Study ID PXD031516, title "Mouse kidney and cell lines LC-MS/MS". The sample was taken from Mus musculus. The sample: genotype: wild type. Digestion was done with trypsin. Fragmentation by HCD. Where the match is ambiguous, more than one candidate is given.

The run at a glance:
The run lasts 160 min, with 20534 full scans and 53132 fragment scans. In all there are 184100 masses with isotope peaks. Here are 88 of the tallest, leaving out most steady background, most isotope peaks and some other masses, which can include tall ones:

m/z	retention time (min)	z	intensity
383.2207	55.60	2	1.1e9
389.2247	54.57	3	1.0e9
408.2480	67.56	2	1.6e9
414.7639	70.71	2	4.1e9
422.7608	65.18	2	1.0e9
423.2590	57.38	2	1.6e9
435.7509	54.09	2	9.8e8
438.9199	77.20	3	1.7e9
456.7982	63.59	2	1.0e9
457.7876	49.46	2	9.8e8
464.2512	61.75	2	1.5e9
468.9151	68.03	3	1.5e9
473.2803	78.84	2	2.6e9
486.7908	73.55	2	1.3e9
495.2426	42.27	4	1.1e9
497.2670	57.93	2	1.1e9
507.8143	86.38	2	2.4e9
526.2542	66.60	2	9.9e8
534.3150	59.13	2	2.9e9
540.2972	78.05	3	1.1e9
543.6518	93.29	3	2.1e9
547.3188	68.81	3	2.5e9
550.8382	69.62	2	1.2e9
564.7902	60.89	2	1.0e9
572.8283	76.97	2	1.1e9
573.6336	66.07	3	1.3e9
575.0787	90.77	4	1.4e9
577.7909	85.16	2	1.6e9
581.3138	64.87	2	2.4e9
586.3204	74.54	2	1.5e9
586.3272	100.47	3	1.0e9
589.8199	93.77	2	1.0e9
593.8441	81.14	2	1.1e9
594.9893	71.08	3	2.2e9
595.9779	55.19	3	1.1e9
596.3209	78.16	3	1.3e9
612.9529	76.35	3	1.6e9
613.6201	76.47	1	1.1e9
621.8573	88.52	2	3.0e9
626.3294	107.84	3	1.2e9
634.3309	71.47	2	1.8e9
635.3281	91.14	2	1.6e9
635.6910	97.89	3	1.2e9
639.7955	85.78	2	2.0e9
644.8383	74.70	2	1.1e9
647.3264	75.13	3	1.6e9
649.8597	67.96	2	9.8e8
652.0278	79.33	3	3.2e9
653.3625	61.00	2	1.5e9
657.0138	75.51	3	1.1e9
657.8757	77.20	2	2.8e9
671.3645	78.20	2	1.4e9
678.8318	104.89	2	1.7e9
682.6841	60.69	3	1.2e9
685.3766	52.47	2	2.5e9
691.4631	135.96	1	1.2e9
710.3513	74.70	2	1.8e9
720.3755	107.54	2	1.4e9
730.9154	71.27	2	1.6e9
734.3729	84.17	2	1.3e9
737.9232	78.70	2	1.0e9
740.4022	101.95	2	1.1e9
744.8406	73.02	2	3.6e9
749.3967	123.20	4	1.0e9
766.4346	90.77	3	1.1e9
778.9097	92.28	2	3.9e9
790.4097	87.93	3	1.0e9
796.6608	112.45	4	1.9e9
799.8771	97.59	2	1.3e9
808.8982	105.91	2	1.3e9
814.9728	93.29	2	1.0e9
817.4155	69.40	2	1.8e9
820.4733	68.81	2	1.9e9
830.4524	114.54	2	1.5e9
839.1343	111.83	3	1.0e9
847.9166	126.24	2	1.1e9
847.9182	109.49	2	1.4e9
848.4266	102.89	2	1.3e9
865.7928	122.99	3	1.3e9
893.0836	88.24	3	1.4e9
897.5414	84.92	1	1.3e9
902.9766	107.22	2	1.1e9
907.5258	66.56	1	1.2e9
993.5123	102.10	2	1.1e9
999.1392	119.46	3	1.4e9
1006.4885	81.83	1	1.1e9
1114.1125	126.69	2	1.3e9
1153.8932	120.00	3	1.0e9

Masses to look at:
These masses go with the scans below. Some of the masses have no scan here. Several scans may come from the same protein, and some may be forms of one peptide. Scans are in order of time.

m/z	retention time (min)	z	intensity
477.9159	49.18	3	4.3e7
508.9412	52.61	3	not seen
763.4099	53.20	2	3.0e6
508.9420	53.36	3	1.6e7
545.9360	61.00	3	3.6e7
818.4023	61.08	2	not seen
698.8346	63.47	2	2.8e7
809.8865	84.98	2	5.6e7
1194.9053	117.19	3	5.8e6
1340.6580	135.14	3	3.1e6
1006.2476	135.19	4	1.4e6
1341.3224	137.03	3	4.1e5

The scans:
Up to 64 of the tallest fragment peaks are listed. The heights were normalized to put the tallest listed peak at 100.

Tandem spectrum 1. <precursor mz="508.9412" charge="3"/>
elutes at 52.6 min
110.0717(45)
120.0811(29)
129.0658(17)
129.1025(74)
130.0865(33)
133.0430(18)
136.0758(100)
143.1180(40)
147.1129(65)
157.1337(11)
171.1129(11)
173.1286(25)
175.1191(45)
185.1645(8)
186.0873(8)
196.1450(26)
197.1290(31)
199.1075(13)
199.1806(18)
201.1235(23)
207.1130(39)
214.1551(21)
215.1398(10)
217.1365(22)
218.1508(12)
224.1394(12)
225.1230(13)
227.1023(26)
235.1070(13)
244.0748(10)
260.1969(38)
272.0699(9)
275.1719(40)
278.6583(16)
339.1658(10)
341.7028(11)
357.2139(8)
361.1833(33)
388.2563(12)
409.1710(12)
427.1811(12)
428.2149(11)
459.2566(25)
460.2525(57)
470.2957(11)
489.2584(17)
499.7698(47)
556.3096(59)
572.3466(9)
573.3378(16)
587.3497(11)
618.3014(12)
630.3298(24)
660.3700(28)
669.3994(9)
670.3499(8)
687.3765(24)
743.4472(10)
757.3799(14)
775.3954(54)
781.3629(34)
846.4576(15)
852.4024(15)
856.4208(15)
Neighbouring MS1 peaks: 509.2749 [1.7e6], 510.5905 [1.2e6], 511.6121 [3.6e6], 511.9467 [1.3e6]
Assignment: KEVLC[+57.0215]PELPPGSAK - almost certain
Source protein: Cellular tumor antigen p53 (Tp53, P02340)
Fragment assignments:
* 147.1129 = y1
* 218.1508 = y2
* 459.2566 = y5
* 556.3096 = y6
* 278.6583 = y6^2
* 669.3994 = y7
* 357.2139 = b3
* 470.2957 = b4
* 630.3298 = b5
* 856.4208 = b7
* 129.1025 = y1-H2O
* 130.0865 = y1-NH3
* 201.1235 = y2-NH3
* 133.0430 = imm C(cam)

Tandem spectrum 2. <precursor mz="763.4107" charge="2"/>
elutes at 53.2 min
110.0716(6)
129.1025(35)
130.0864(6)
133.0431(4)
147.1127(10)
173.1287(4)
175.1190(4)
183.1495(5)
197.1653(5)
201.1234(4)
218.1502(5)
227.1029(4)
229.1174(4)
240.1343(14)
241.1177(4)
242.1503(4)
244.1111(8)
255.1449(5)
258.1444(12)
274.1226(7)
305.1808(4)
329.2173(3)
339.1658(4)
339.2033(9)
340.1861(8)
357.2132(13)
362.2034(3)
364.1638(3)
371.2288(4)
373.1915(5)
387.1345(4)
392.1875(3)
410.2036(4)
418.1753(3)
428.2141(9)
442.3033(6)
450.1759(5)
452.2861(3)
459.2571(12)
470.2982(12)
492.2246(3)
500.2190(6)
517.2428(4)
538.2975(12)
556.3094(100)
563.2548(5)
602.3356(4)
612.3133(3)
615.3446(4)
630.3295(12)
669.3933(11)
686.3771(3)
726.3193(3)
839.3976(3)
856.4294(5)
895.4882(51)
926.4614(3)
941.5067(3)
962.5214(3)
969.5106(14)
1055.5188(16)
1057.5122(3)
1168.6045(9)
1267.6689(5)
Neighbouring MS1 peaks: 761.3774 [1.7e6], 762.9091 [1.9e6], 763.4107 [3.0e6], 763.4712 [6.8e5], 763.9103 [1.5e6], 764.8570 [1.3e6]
Assignment: KEVLC[+57.0215]PELPPGSAK with an M+1 precursor - almost certain
Source protein: Cellular tumor antigen p53 (Tp53, P02340)
Fragment assignments:
* 147.1127 = y1
* 218.1502 = y2
* 305.1808 = y3
* 362.2034 = y4
* 459.2571 = y5
* 556.3094 = y6
* 669.3933 = y7
* 895.4882 = y9
* 1055.5188 = y10
* 1168.6045 = y11
* 1267.6689 = y12
* 258.1444 = b2
* 357.2132 = b3
* 470.2982 = b4
* 630.3295 = b5
* 856.4294 = b7
* 969.5106 = b8
* 129.1025 = y1-H2O
* 130.0864 = y1-NH3
* 201.1234 = y2-NH3
* 538.2975 = y6-H2O
* 240.1343 = b2-H2O
* 241.1177 = b2-NH3
* 339.2033 = b3-H2O
* 340.1861 = b3-NH3
* 452.2861 = b4-H2O
* 612.3133 = b5-H2O
* 839.3976 = b7-NH3
* 329.2173 = a3
* 442.3033 = a4
* 602.3356 = a5
* 941.5067 = a8
* 227.1029 = PE internal
* 229.1174 = EV internal
* 274.1226 = LC[+57.0215] internal
* 339.1658 = PPGS internal
* 373.1915 = VLC[+57.0215] internal
* 387.1345 = C[+57.0215]PE internal
* 410.2036 = PPGSA internal
* 500.2190 = LC[+57.0215]PE internal
* 133.0431 = imm C(cam)

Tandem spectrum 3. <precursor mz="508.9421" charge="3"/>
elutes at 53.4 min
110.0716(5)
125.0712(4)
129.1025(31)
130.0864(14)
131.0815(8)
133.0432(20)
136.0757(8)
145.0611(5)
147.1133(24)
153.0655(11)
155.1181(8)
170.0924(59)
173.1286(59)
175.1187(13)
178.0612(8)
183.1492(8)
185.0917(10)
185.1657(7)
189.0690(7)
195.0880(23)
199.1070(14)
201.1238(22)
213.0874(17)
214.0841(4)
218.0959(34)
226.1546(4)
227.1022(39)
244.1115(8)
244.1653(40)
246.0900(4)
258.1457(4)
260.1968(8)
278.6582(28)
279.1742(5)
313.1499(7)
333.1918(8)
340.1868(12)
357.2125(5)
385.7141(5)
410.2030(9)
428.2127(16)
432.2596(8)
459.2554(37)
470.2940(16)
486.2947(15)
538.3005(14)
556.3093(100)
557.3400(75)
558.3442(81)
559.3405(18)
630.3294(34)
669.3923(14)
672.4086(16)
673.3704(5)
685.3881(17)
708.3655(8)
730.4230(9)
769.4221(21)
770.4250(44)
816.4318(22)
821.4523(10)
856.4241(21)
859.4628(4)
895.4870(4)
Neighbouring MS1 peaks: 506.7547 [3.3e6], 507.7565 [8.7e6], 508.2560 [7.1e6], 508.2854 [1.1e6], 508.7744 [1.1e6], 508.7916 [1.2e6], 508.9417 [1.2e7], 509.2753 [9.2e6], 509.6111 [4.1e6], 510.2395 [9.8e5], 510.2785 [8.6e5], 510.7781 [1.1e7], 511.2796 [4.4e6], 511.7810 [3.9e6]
The same precursor as scan 1. Shared peaks include scan 1's b4, b5, b7, y1, y5, y6, y6^2 and y7.
Assignment: KEVLC[+57.0215]PELPPGSAK - almost certain
Source protein: Cellular tumor antigen p53 (Tp53, P02340)
Fragment assignments:
* 147.1133 = y1
* 459.2554 = y5
* 556.3093 = y6
* 278.6582 = y6^2
* 669.3923 = y7
* 895.4870 = y9
* 258.1457 = b2
* 357.2125 = b3
* 470.2940 = b4
* 630.3294 = b5
* 856.4241 = b7
* 129.1025 = y1-H2O
* 130.0864 = y1-NH3
* 201.1238 = y2-NH3
* 538.3005 = y6-H2O
* 340.1868 = b3-NH3
* 313.1499 = PGSA internal
* 410.2030 = PPGSA internal
* 133.0432 = imm C(cam)

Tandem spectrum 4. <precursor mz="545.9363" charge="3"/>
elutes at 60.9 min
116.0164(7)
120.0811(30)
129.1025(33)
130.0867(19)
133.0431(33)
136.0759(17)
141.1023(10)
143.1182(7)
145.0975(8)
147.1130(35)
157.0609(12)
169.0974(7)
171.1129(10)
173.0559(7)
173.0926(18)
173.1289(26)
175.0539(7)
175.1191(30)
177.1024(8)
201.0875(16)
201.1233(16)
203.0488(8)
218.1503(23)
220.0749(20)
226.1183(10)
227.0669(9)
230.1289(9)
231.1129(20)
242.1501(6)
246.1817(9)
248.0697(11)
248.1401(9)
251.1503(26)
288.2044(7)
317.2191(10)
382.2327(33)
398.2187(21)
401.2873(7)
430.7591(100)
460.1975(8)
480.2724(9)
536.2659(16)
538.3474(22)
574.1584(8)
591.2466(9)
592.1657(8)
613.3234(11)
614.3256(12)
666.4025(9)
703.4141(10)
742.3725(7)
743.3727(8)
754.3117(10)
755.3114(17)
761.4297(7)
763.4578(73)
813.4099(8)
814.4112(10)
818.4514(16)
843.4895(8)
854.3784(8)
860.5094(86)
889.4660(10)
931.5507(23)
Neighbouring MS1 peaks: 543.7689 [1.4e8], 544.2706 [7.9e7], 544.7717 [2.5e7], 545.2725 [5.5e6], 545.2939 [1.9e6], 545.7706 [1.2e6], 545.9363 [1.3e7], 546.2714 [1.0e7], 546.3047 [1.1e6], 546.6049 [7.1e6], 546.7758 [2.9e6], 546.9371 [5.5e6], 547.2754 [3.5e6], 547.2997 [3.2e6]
Assignment: C[+57.0215]SDGDGLAPPQHLIR - almost certain
Source protein: Cellular tumor antigen p53 (Tp53, P02340)
Fragment assignments:
* 175.1191 = y1
* 288.2044 = y2
* 401.2873 = y3
* 538.3474 = y4
* 666.4025 = y5
* 763.4578 = y6
* 382.2327 = y6^2
* 860.5094 = y7
* 430.7591 = y7^2
* 931.5507 = y8
* 248.0697 = b2
* 592.1657 = b6
* 843.4895 = y7-NH3
* 574.1584 = b6-H2O
* 133.0431 = a1
* 220.0749 = a2
* 141.1023 = AP-CO internal
* 143.1182 = GL-CO internal
* 169.0974 = AP internal
* 171.1129 = GL internal
* 173.0559 = DG internal
* 226.1183 = PQ internal
* 242.1501 = GLA internal
* 251.1503 = HL internal

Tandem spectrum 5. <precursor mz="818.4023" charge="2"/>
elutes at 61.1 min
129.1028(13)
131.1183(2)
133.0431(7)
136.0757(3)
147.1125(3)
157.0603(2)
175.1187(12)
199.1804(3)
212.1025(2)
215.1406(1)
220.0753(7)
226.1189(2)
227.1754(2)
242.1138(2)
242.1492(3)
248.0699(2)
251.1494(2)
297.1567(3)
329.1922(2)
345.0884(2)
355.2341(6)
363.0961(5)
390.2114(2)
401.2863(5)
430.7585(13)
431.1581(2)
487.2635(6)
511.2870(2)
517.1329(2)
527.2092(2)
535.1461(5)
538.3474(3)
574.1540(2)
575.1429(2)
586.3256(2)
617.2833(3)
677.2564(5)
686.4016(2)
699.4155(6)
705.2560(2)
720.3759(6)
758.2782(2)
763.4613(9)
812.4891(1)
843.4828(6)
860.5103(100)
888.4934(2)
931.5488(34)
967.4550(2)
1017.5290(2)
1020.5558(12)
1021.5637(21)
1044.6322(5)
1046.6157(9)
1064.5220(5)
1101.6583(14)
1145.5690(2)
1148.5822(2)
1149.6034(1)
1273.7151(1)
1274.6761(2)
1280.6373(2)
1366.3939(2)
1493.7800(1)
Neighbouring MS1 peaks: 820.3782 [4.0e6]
Same neutral mass as scan 4, at another charge and at about the same time. The peaks in common include that scan's b2, y1, y3, y4, y6, y7, y7^2 and y8.
Assignment: C[+57.0215]SDGDGLAPPQHLIR - almost certain
Source protein: Cellular tumor antigen p53 (Tp53, P02340)
Fragment assignments:
* 175.1187 = y1
* 401.2863 = y3
* 538.3474 = y4
* 763.4613 = y6
* 860.5103 = y7
* 430.7585 = y7^2
* 931.5488 = y8
* 1044.6322 = y9
* 1101.6583 = y10
* 1273.7151 = y12
* 248.0699 = b2
* 363.0961 = b3
* 535.1461 = b5
* 705.2560 = b7
* 843.4828 = y7-NH3
* 345.0884 = b3-H2O
* 517.1329 = b5-H2O
* 574.1540 = b6-H2O
* 758.2782 = b8-H2O
* 133.0431 = a1
* 220.0753 = a2
* 677.2564 = a7
* 199.1804 = LI-CO internal
* 226.1189 = PQ internal
* 227.1754 = LI internal
* 242.1492 = GLA internal
* 251.1494 = HL internal
* 686.4016 = PPQHLI internal

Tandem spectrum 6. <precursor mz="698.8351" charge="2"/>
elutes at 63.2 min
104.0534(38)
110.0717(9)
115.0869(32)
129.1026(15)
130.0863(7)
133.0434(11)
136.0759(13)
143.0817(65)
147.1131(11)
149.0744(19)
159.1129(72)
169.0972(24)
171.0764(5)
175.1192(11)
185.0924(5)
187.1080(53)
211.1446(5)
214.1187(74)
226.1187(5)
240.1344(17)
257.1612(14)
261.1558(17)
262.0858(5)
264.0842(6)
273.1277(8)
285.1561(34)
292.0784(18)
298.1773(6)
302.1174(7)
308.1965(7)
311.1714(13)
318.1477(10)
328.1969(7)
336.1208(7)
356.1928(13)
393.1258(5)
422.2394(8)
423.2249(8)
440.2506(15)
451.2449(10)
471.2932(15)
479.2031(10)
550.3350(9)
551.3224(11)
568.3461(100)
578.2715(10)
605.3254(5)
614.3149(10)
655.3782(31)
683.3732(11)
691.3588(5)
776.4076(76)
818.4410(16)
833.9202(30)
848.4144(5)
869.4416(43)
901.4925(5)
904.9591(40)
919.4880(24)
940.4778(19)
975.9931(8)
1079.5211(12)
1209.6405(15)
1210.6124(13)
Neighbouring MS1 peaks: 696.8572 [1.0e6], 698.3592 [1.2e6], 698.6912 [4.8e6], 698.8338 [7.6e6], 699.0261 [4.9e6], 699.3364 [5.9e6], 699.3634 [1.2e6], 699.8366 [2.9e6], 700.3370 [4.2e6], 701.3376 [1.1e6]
Assignment: SVMC[+57.0215]TYSPPLNK - almost certain
Source protein: Cellular tumor antigen p53 (Tp53, P02340)
Fragment assignments:
* 147.1131 = y1
* 261.1558 = y2
* 471.2932 = y4
* 568.3461 = y5
* 655.3782 = y6
* 328.1969 = y6^2
* 818.4410 = y7
* 919.4880 = y8
* 1079.5211 = y9
* 187.1080 = b2
* 318.1477 = b3
* 129.1026 = y1-H2O
* 130.0863 = y1-NH3
* 551.3224 = y5-NH3
* 451.2449 = y8-H2O^2
* 169.0972 = b2-H2O
* 159.1129 = a2
* 308.1965 = PPL internal
* 393.1258 = MC[+57.0215]T internal
* 422.2394 = PPLN internal
* 104.0534 = imm M
* 133.0434 = imm C(cam)
* 136.0759 = imm Y

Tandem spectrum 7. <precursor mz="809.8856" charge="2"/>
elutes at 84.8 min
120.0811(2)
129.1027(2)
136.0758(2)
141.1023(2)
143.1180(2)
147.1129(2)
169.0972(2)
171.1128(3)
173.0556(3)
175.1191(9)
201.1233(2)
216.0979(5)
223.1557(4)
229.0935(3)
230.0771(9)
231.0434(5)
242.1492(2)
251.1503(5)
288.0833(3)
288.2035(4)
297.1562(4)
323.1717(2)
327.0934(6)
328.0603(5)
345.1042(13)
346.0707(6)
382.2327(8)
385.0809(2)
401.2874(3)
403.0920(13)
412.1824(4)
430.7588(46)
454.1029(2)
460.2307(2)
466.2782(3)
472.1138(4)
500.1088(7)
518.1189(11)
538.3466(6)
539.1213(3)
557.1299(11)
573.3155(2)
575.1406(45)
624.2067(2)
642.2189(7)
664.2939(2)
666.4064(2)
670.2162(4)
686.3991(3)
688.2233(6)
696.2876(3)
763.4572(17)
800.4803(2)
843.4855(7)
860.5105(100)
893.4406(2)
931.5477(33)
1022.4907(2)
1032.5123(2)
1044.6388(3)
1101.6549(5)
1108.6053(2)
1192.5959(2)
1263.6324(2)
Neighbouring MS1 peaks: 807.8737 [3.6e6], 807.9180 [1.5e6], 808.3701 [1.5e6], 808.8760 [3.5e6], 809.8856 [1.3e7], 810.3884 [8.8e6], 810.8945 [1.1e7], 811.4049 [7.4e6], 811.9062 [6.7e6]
Compared with scan 4, the neutral mass is about 17.03 Da lighter. Recurring here: that scan's y2, y3, y4, y5, y6, y7, y7^2 and y8. Moved by the same mass: that scan's b2 to 231.0434, b6 to 575.1406.
Assignment: C[+39.9949]SDGDGLAPPQHLIR - more likely than not
Source protein: Cellular tumor antigen p53 (Tp53, P02340), if the peptide is right
Fragment assignments:
* 175.1191 = y1
* 288.2035 = y2
* 401.2874 = y3
* 538.3466 = y4
* 666.4064 = y5
* 763.4572 = y6
* 860.5105 = y7
* 430.7588 = y7^2
* 931.5477 = y8
* 466.2782 = y8^2
* 1044.6388 = y9
* 1101.6549 = y10
* 231.0434 = b2
* 346.0707 = b3
* 403.0920 = b4
* 518.1189 = b5
* 575.1406 = b6
* 688.2233 = b7
* 843.4855 = y7-NH3
* 328.0603 = b3-H2O
* 385.0809 = b4-H2O
* 500.1088 = b5-H2O
* 557.1299 = b6-H2O
* 670.2162 = b7-H2O
* 141.1023 = AP-CO internal
* 143.1180 = GL-CO internal
* 169.0972 = AP internal
* 171.1128 = GL internal
* 173.0556 = DG internal
* 223.1557 = HL-CO internal
* 230.0771 = GDG internal
* 242.1492 = GLA internal
* 251.1503 = HL internal
* 288.0833 = DGD internal
* 323.1717 = PPQ internal
* 345.1042 = DGDG internal
* 460.2307 = PPQH internal
* 573.3155 = PPQHL internal
* 686.3991 = PPQHLI internal

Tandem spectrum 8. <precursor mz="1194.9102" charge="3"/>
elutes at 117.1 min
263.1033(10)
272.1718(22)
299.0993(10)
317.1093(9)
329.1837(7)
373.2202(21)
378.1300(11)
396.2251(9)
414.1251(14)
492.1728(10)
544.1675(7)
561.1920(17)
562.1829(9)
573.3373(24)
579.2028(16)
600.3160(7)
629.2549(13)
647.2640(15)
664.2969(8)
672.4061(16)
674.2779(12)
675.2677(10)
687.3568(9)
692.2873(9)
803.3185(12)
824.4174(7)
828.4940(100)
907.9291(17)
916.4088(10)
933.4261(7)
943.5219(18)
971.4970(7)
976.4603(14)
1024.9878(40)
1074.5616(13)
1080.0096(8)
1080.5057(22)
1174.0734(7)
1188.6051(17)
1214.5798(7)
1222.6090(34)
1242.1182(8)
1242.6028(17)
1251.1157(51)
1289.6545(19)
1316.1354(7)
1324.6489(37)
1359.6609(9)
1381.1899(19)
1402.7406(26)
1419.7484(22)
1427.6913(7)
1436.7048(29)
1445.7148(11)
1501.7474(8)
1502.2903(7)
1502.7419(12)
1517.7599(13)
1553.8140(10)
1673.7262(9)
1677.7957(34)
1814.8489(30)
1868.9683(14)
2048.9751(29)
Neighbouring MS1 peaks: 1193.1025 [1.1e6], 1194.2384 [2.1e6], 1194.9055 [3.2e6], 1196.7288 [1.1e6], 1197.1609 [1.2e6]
Assignment: FDDNSIQLFGPGIQPHHC[+57.0215]DLTNMDGVVTVTPR with an M+2 precursor - almost certain
Source protein: Afadin (Afdn, Q9QZQ1)
Fragment assignments:
* 272.1718 = y2
* 373.2202 = y3
* 573.3373 = y5
* 672.4061 = y6
* 828.4940 = y8
* 943.5219 = y9
* 1074.5616 = y10
* 1188.6051 = y11
* 1289.6545 = y12
* 1402.7406 = y13
* 1517.7599 = y14
* 1677.7957 = y15
* 1814.8489 = y16
* 907.9291 = y16^2
* 976.4603 = y17^2
* 2048.9751 = y18
* 1024.9878 = y18^2
* 1174.0734 = y21^2
* 1222.6090 = y22^2
* 1251.1157 = y23^2
* 1324.6489 = y24^2
* 1381.1899 = y25^2
* 1501.7474 = y27^2
* 263.1033 = b2
* 378.1300 = b3
* 492.1728 = b4
* 579.2028 = b5
* 692.2873 = b6
* 933.4261 = b8
* 1080.5057 = b9
* 1080.0096 = y19-H2O^2
* 1242.6028 = y23-NH3^2
* 1316.1354 = y24-NH3^2
* 1436.7048 = y26-NH3^2
* 561.1920 = b5-H2O
* 562.1829 = b5-NH3
* 674.2779 = b6-H2O
* 675.2677 = b6-NH3
* 803.3185 = b7-NH3
* 916.4088 = b8-NH3
* 664.2969 = a6
* 299.0993 = DNS-H2O internal
* 317.1093 = DNS internal
* 329.1837 = SIQ internal
* 396.2251 = PGIQ internal

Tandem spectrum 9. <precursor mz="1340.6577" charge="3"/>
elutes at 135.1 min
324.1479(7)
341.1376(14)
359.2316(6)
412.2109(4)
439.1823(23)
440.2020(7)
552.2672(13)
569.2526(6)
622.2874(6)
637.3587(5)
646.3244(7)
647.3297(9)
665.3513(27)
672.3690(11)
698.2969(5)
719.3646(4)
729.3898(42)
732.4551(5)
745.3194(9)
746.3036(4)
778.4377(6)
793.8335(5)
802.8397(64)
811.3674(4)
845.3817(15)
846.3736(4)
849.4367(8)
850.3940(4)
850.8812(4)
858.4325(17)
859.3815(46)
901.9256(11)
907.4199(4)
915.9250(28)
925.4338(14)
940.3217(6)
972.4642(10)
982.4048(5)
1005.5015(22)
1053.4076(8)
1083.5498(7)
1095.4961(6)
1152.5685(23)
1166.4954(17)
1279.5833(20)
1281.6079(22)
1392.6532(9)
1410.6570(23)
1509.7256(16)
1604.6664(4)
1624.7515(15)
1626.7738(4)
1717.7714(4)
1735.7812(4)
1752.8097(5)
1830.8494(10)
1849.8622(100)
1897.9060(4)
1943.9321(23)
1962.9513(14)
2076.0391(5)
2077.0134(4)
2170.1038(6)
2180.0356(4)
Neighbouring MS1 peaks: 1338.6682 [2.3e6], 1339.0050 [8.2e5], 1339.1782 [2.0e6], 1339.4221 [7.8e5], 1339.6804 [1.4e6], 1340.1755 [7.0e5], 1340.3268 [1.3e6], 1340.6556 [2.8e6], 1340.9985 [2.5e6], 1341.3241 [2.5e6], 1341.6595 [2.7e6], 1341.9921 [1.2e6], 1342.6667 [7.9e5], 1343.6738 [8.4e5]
Assignment: LLPPEDILPSPHC[+57.0215]MDDLLLPQDVEEFFEGPSEALR with an M+1 precursor - highly likely
Source protein: Cellular tumor antigen p53 (Tp53, P02340)
Fragment assignments:
* 672.3690 = y6
* 729.3898 = y7
* 858.4325 = y8
* 1005.5015 = y9
* 1152.5685 = y10
* 1281.6079 = y11
* 1410.6570 = y12
* 1509.7256 = y13
* 1624.7515 = y14
* 1752.8097 = y15
* 1849.8622 = y16
* 925.4338 = y16^2
* 1962.9513 = y17
* 2076.0391 = y18
* 665.3513 = b6
* 778.4377 = b7
* 1830.8494 = b16
* 915.9250 = b16^2
* 1943.9321 = b17
* 972.4642 = b17^2
* 2170.1038 = b19
* 1392.6532 = y12-H2O
* 1735.7812 = y15-NH3
* 637.3587 = a6
* 439.1823 = PPED internal
* 552.2672 = PPEDI internal
* 698.2969 = PQDVEE internal

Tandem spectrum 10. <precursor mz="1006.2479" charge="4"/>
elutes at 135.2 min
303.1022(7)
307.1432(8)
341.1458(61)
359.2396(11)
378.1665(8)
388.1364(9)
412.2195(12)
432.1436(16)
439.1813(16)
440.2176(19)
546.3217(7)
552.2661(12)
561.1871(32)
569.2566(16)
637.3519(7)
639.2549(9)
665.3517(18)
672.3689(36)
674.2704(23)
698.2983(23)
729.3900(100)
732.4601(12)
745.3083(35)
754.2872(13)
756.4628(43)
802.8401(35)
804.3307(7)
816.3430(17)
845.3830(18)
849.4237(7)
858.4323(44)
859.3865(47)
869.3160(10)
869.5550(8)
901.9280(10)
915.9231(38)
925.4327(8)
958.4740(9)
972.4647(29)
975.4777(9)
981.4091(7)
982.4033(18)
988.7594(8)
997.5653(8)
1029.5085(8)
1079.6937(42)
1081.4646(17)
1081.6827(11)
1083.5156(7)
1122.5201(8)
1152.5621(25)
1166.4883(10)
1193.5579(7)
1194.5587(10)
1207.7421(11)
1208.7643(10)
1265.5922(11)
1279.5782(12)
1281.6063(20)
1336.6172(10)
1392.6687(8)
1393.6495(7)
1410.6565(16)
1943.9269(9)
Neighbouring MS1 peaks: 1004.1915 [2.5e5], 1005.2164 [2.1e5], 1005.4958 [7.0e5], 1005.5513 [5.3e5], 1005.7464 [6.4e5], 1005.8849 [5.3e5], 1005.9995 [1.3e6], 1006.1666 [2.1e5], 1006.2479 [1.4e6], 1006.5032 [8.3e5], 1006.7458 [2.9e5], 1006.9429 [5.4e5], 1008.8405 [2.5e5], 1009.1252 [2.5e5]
Assignment: LLPPEDILPSPHC[+57.0215]MDDLLLPQDVEEFFEGPSEALR with an M+3 precursor - highly likely
Source protein: Cellular tumor antigen p53 (Tp53, P02340)
Fragment assignments:
* 359.2396 = y3
* 672.3689 = y6
* 729.3900 = y7
* 858.4323 = y8
* 1152.5621 = y10
* 1281.6063 = y11
* 1410.6565 = y12
* 925.4327 = y16^2
* 665.3517 = b6
* 915.9231 = b16^2
* 1943.9269 = b17
* 972.4647 = b17^2
* 1029.5085 = y18-H2O^2
* 637.3519 = a6
* 341.1458 = PQD internal
* 439.1813 = PPED internal
* 440.2176 = PQDV internal
* 552.2661 = PPEDI internal
* 569.2566 = PQDVE internal
* 698.2983 = PQDVEE internal

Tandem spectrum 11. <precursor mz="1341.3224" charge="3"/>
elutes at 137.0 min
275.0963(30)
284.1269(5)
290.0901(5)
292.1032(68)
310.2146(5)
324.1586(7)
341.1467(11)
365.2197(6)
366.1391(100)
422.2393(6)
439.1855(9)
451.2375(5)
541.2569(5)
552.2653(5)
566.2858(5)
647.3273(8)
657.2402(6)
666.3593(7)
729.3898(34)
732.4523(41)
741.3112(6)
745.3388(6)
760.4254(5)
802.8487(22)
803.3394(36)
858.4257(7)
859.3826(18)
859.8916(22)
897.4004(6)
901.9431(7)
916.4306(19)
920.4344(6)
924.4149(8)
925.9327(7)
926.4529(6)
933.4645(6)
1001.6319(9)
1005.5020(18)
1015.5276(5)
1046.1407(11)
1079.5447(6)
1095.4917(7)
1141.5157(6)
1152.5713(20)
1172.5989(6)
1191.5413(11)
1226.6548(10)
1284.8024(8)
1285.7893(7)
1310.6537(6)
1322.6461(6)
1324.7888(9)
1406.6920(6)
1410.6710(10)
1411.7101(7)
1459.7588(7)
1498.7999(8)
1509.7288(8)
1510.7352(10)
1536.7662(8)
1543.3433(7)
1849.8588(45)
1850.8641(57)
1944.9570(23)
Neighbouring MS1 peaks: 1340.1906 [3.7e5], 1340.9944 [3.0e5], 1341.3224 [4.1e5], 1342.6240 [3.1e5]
Assignment: LLPPEDILPSPHC[+57.0215]MDDLLLPQDVEEFFEGPSEALR with an M+3 precursor - about even or LLPPEDILPSPHC[+57.0215]MDDLLLPQ[+0.9840]DVEEFFEGPSEALR with an M+2 precursor - less likely
A deamidated peptide is hard to tell from a heavier isotope of the unmodified one.
Source protein: Cellular tumor antigen p53 (Tp53, P02340), if the peptide is right
Fragment assignments (best match):
* 729.3898 = y7
* 858.4257 = y8
* 1005.5020 = y9
* 1152.5713 = y10
* 1410.6710 = y12
* 1509.7288 = y13
* 1849.8588 = y16
* 916.4306 = y16-H2O^2
* 1944.9570 = y17-H2O
* 760.4254 = b7-H2O
* 284.1269 = EGP internal
* 324.1586 = PPE internal
* 341.1467 = PQD internal
* 439.1855 = PPED internal
* 552.2653 = PPEDI internal
* 1510.7352 = y13 M+1
* 1850.8641 = y16 M+1

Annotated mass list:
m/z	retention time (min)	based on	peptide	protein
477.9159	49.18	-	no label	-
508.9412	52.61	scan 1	KEVLC[+57.0215]PELPPGSAK	Tp53
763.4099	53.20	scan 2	KEVLC[+57.0215]PELPPGSAK with an M+1 precursor	Tp53
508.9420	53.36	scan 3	KEVLC[+57.0215]PELPPGSAK	Tp53
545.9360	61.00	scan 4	C[+57.0215]SDGDGLAPPQHLIR	Tp53
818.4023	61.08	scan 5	C[+57.0215]SDGDGLAPPQHLIR	Tp53
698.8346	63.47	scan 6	SVMC[+57.0215]TYSPPLNK	Tp53
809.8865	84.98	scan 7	C[+39.9949]SDGDGLAPPQHLIR (uncertain)	Tp53, if the peptide is right
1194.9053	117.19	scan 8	FDDNSIQLFGPGIQPHHC[+57.0215]DLTNMDGVVTVTPR with an M+2 precursor	Afdn
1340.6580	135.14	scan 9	LLPPEDILPSPHC[+57.0215]MDDLLLPQDVEEFFEGPSEALR with an M+1 precursor	Tp53
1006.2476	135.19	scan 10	LLPPEDILPSPHC[+57.0215]MDDLLLPQDVEEFFEGPSEALR with an M+3 precursor	Tp53
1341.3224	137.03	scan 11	LLPPEDILPSPHC[+57.0215]MDDLLLPQDVEEFFEGPSEALR with an M+3 precursor (uncertain)	Tp53, if the peptide is right

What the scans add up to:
- Scans 1, 2, 3, 4, 5, 6, 9 and 10: 4 peptides of Cellular tumor antigen p53 (Tp53, P02340). These scans cover residues 28-62, 118-129, 179-193 and 289-302 of its 390 residues. Scans 7 and 11 may belong here too.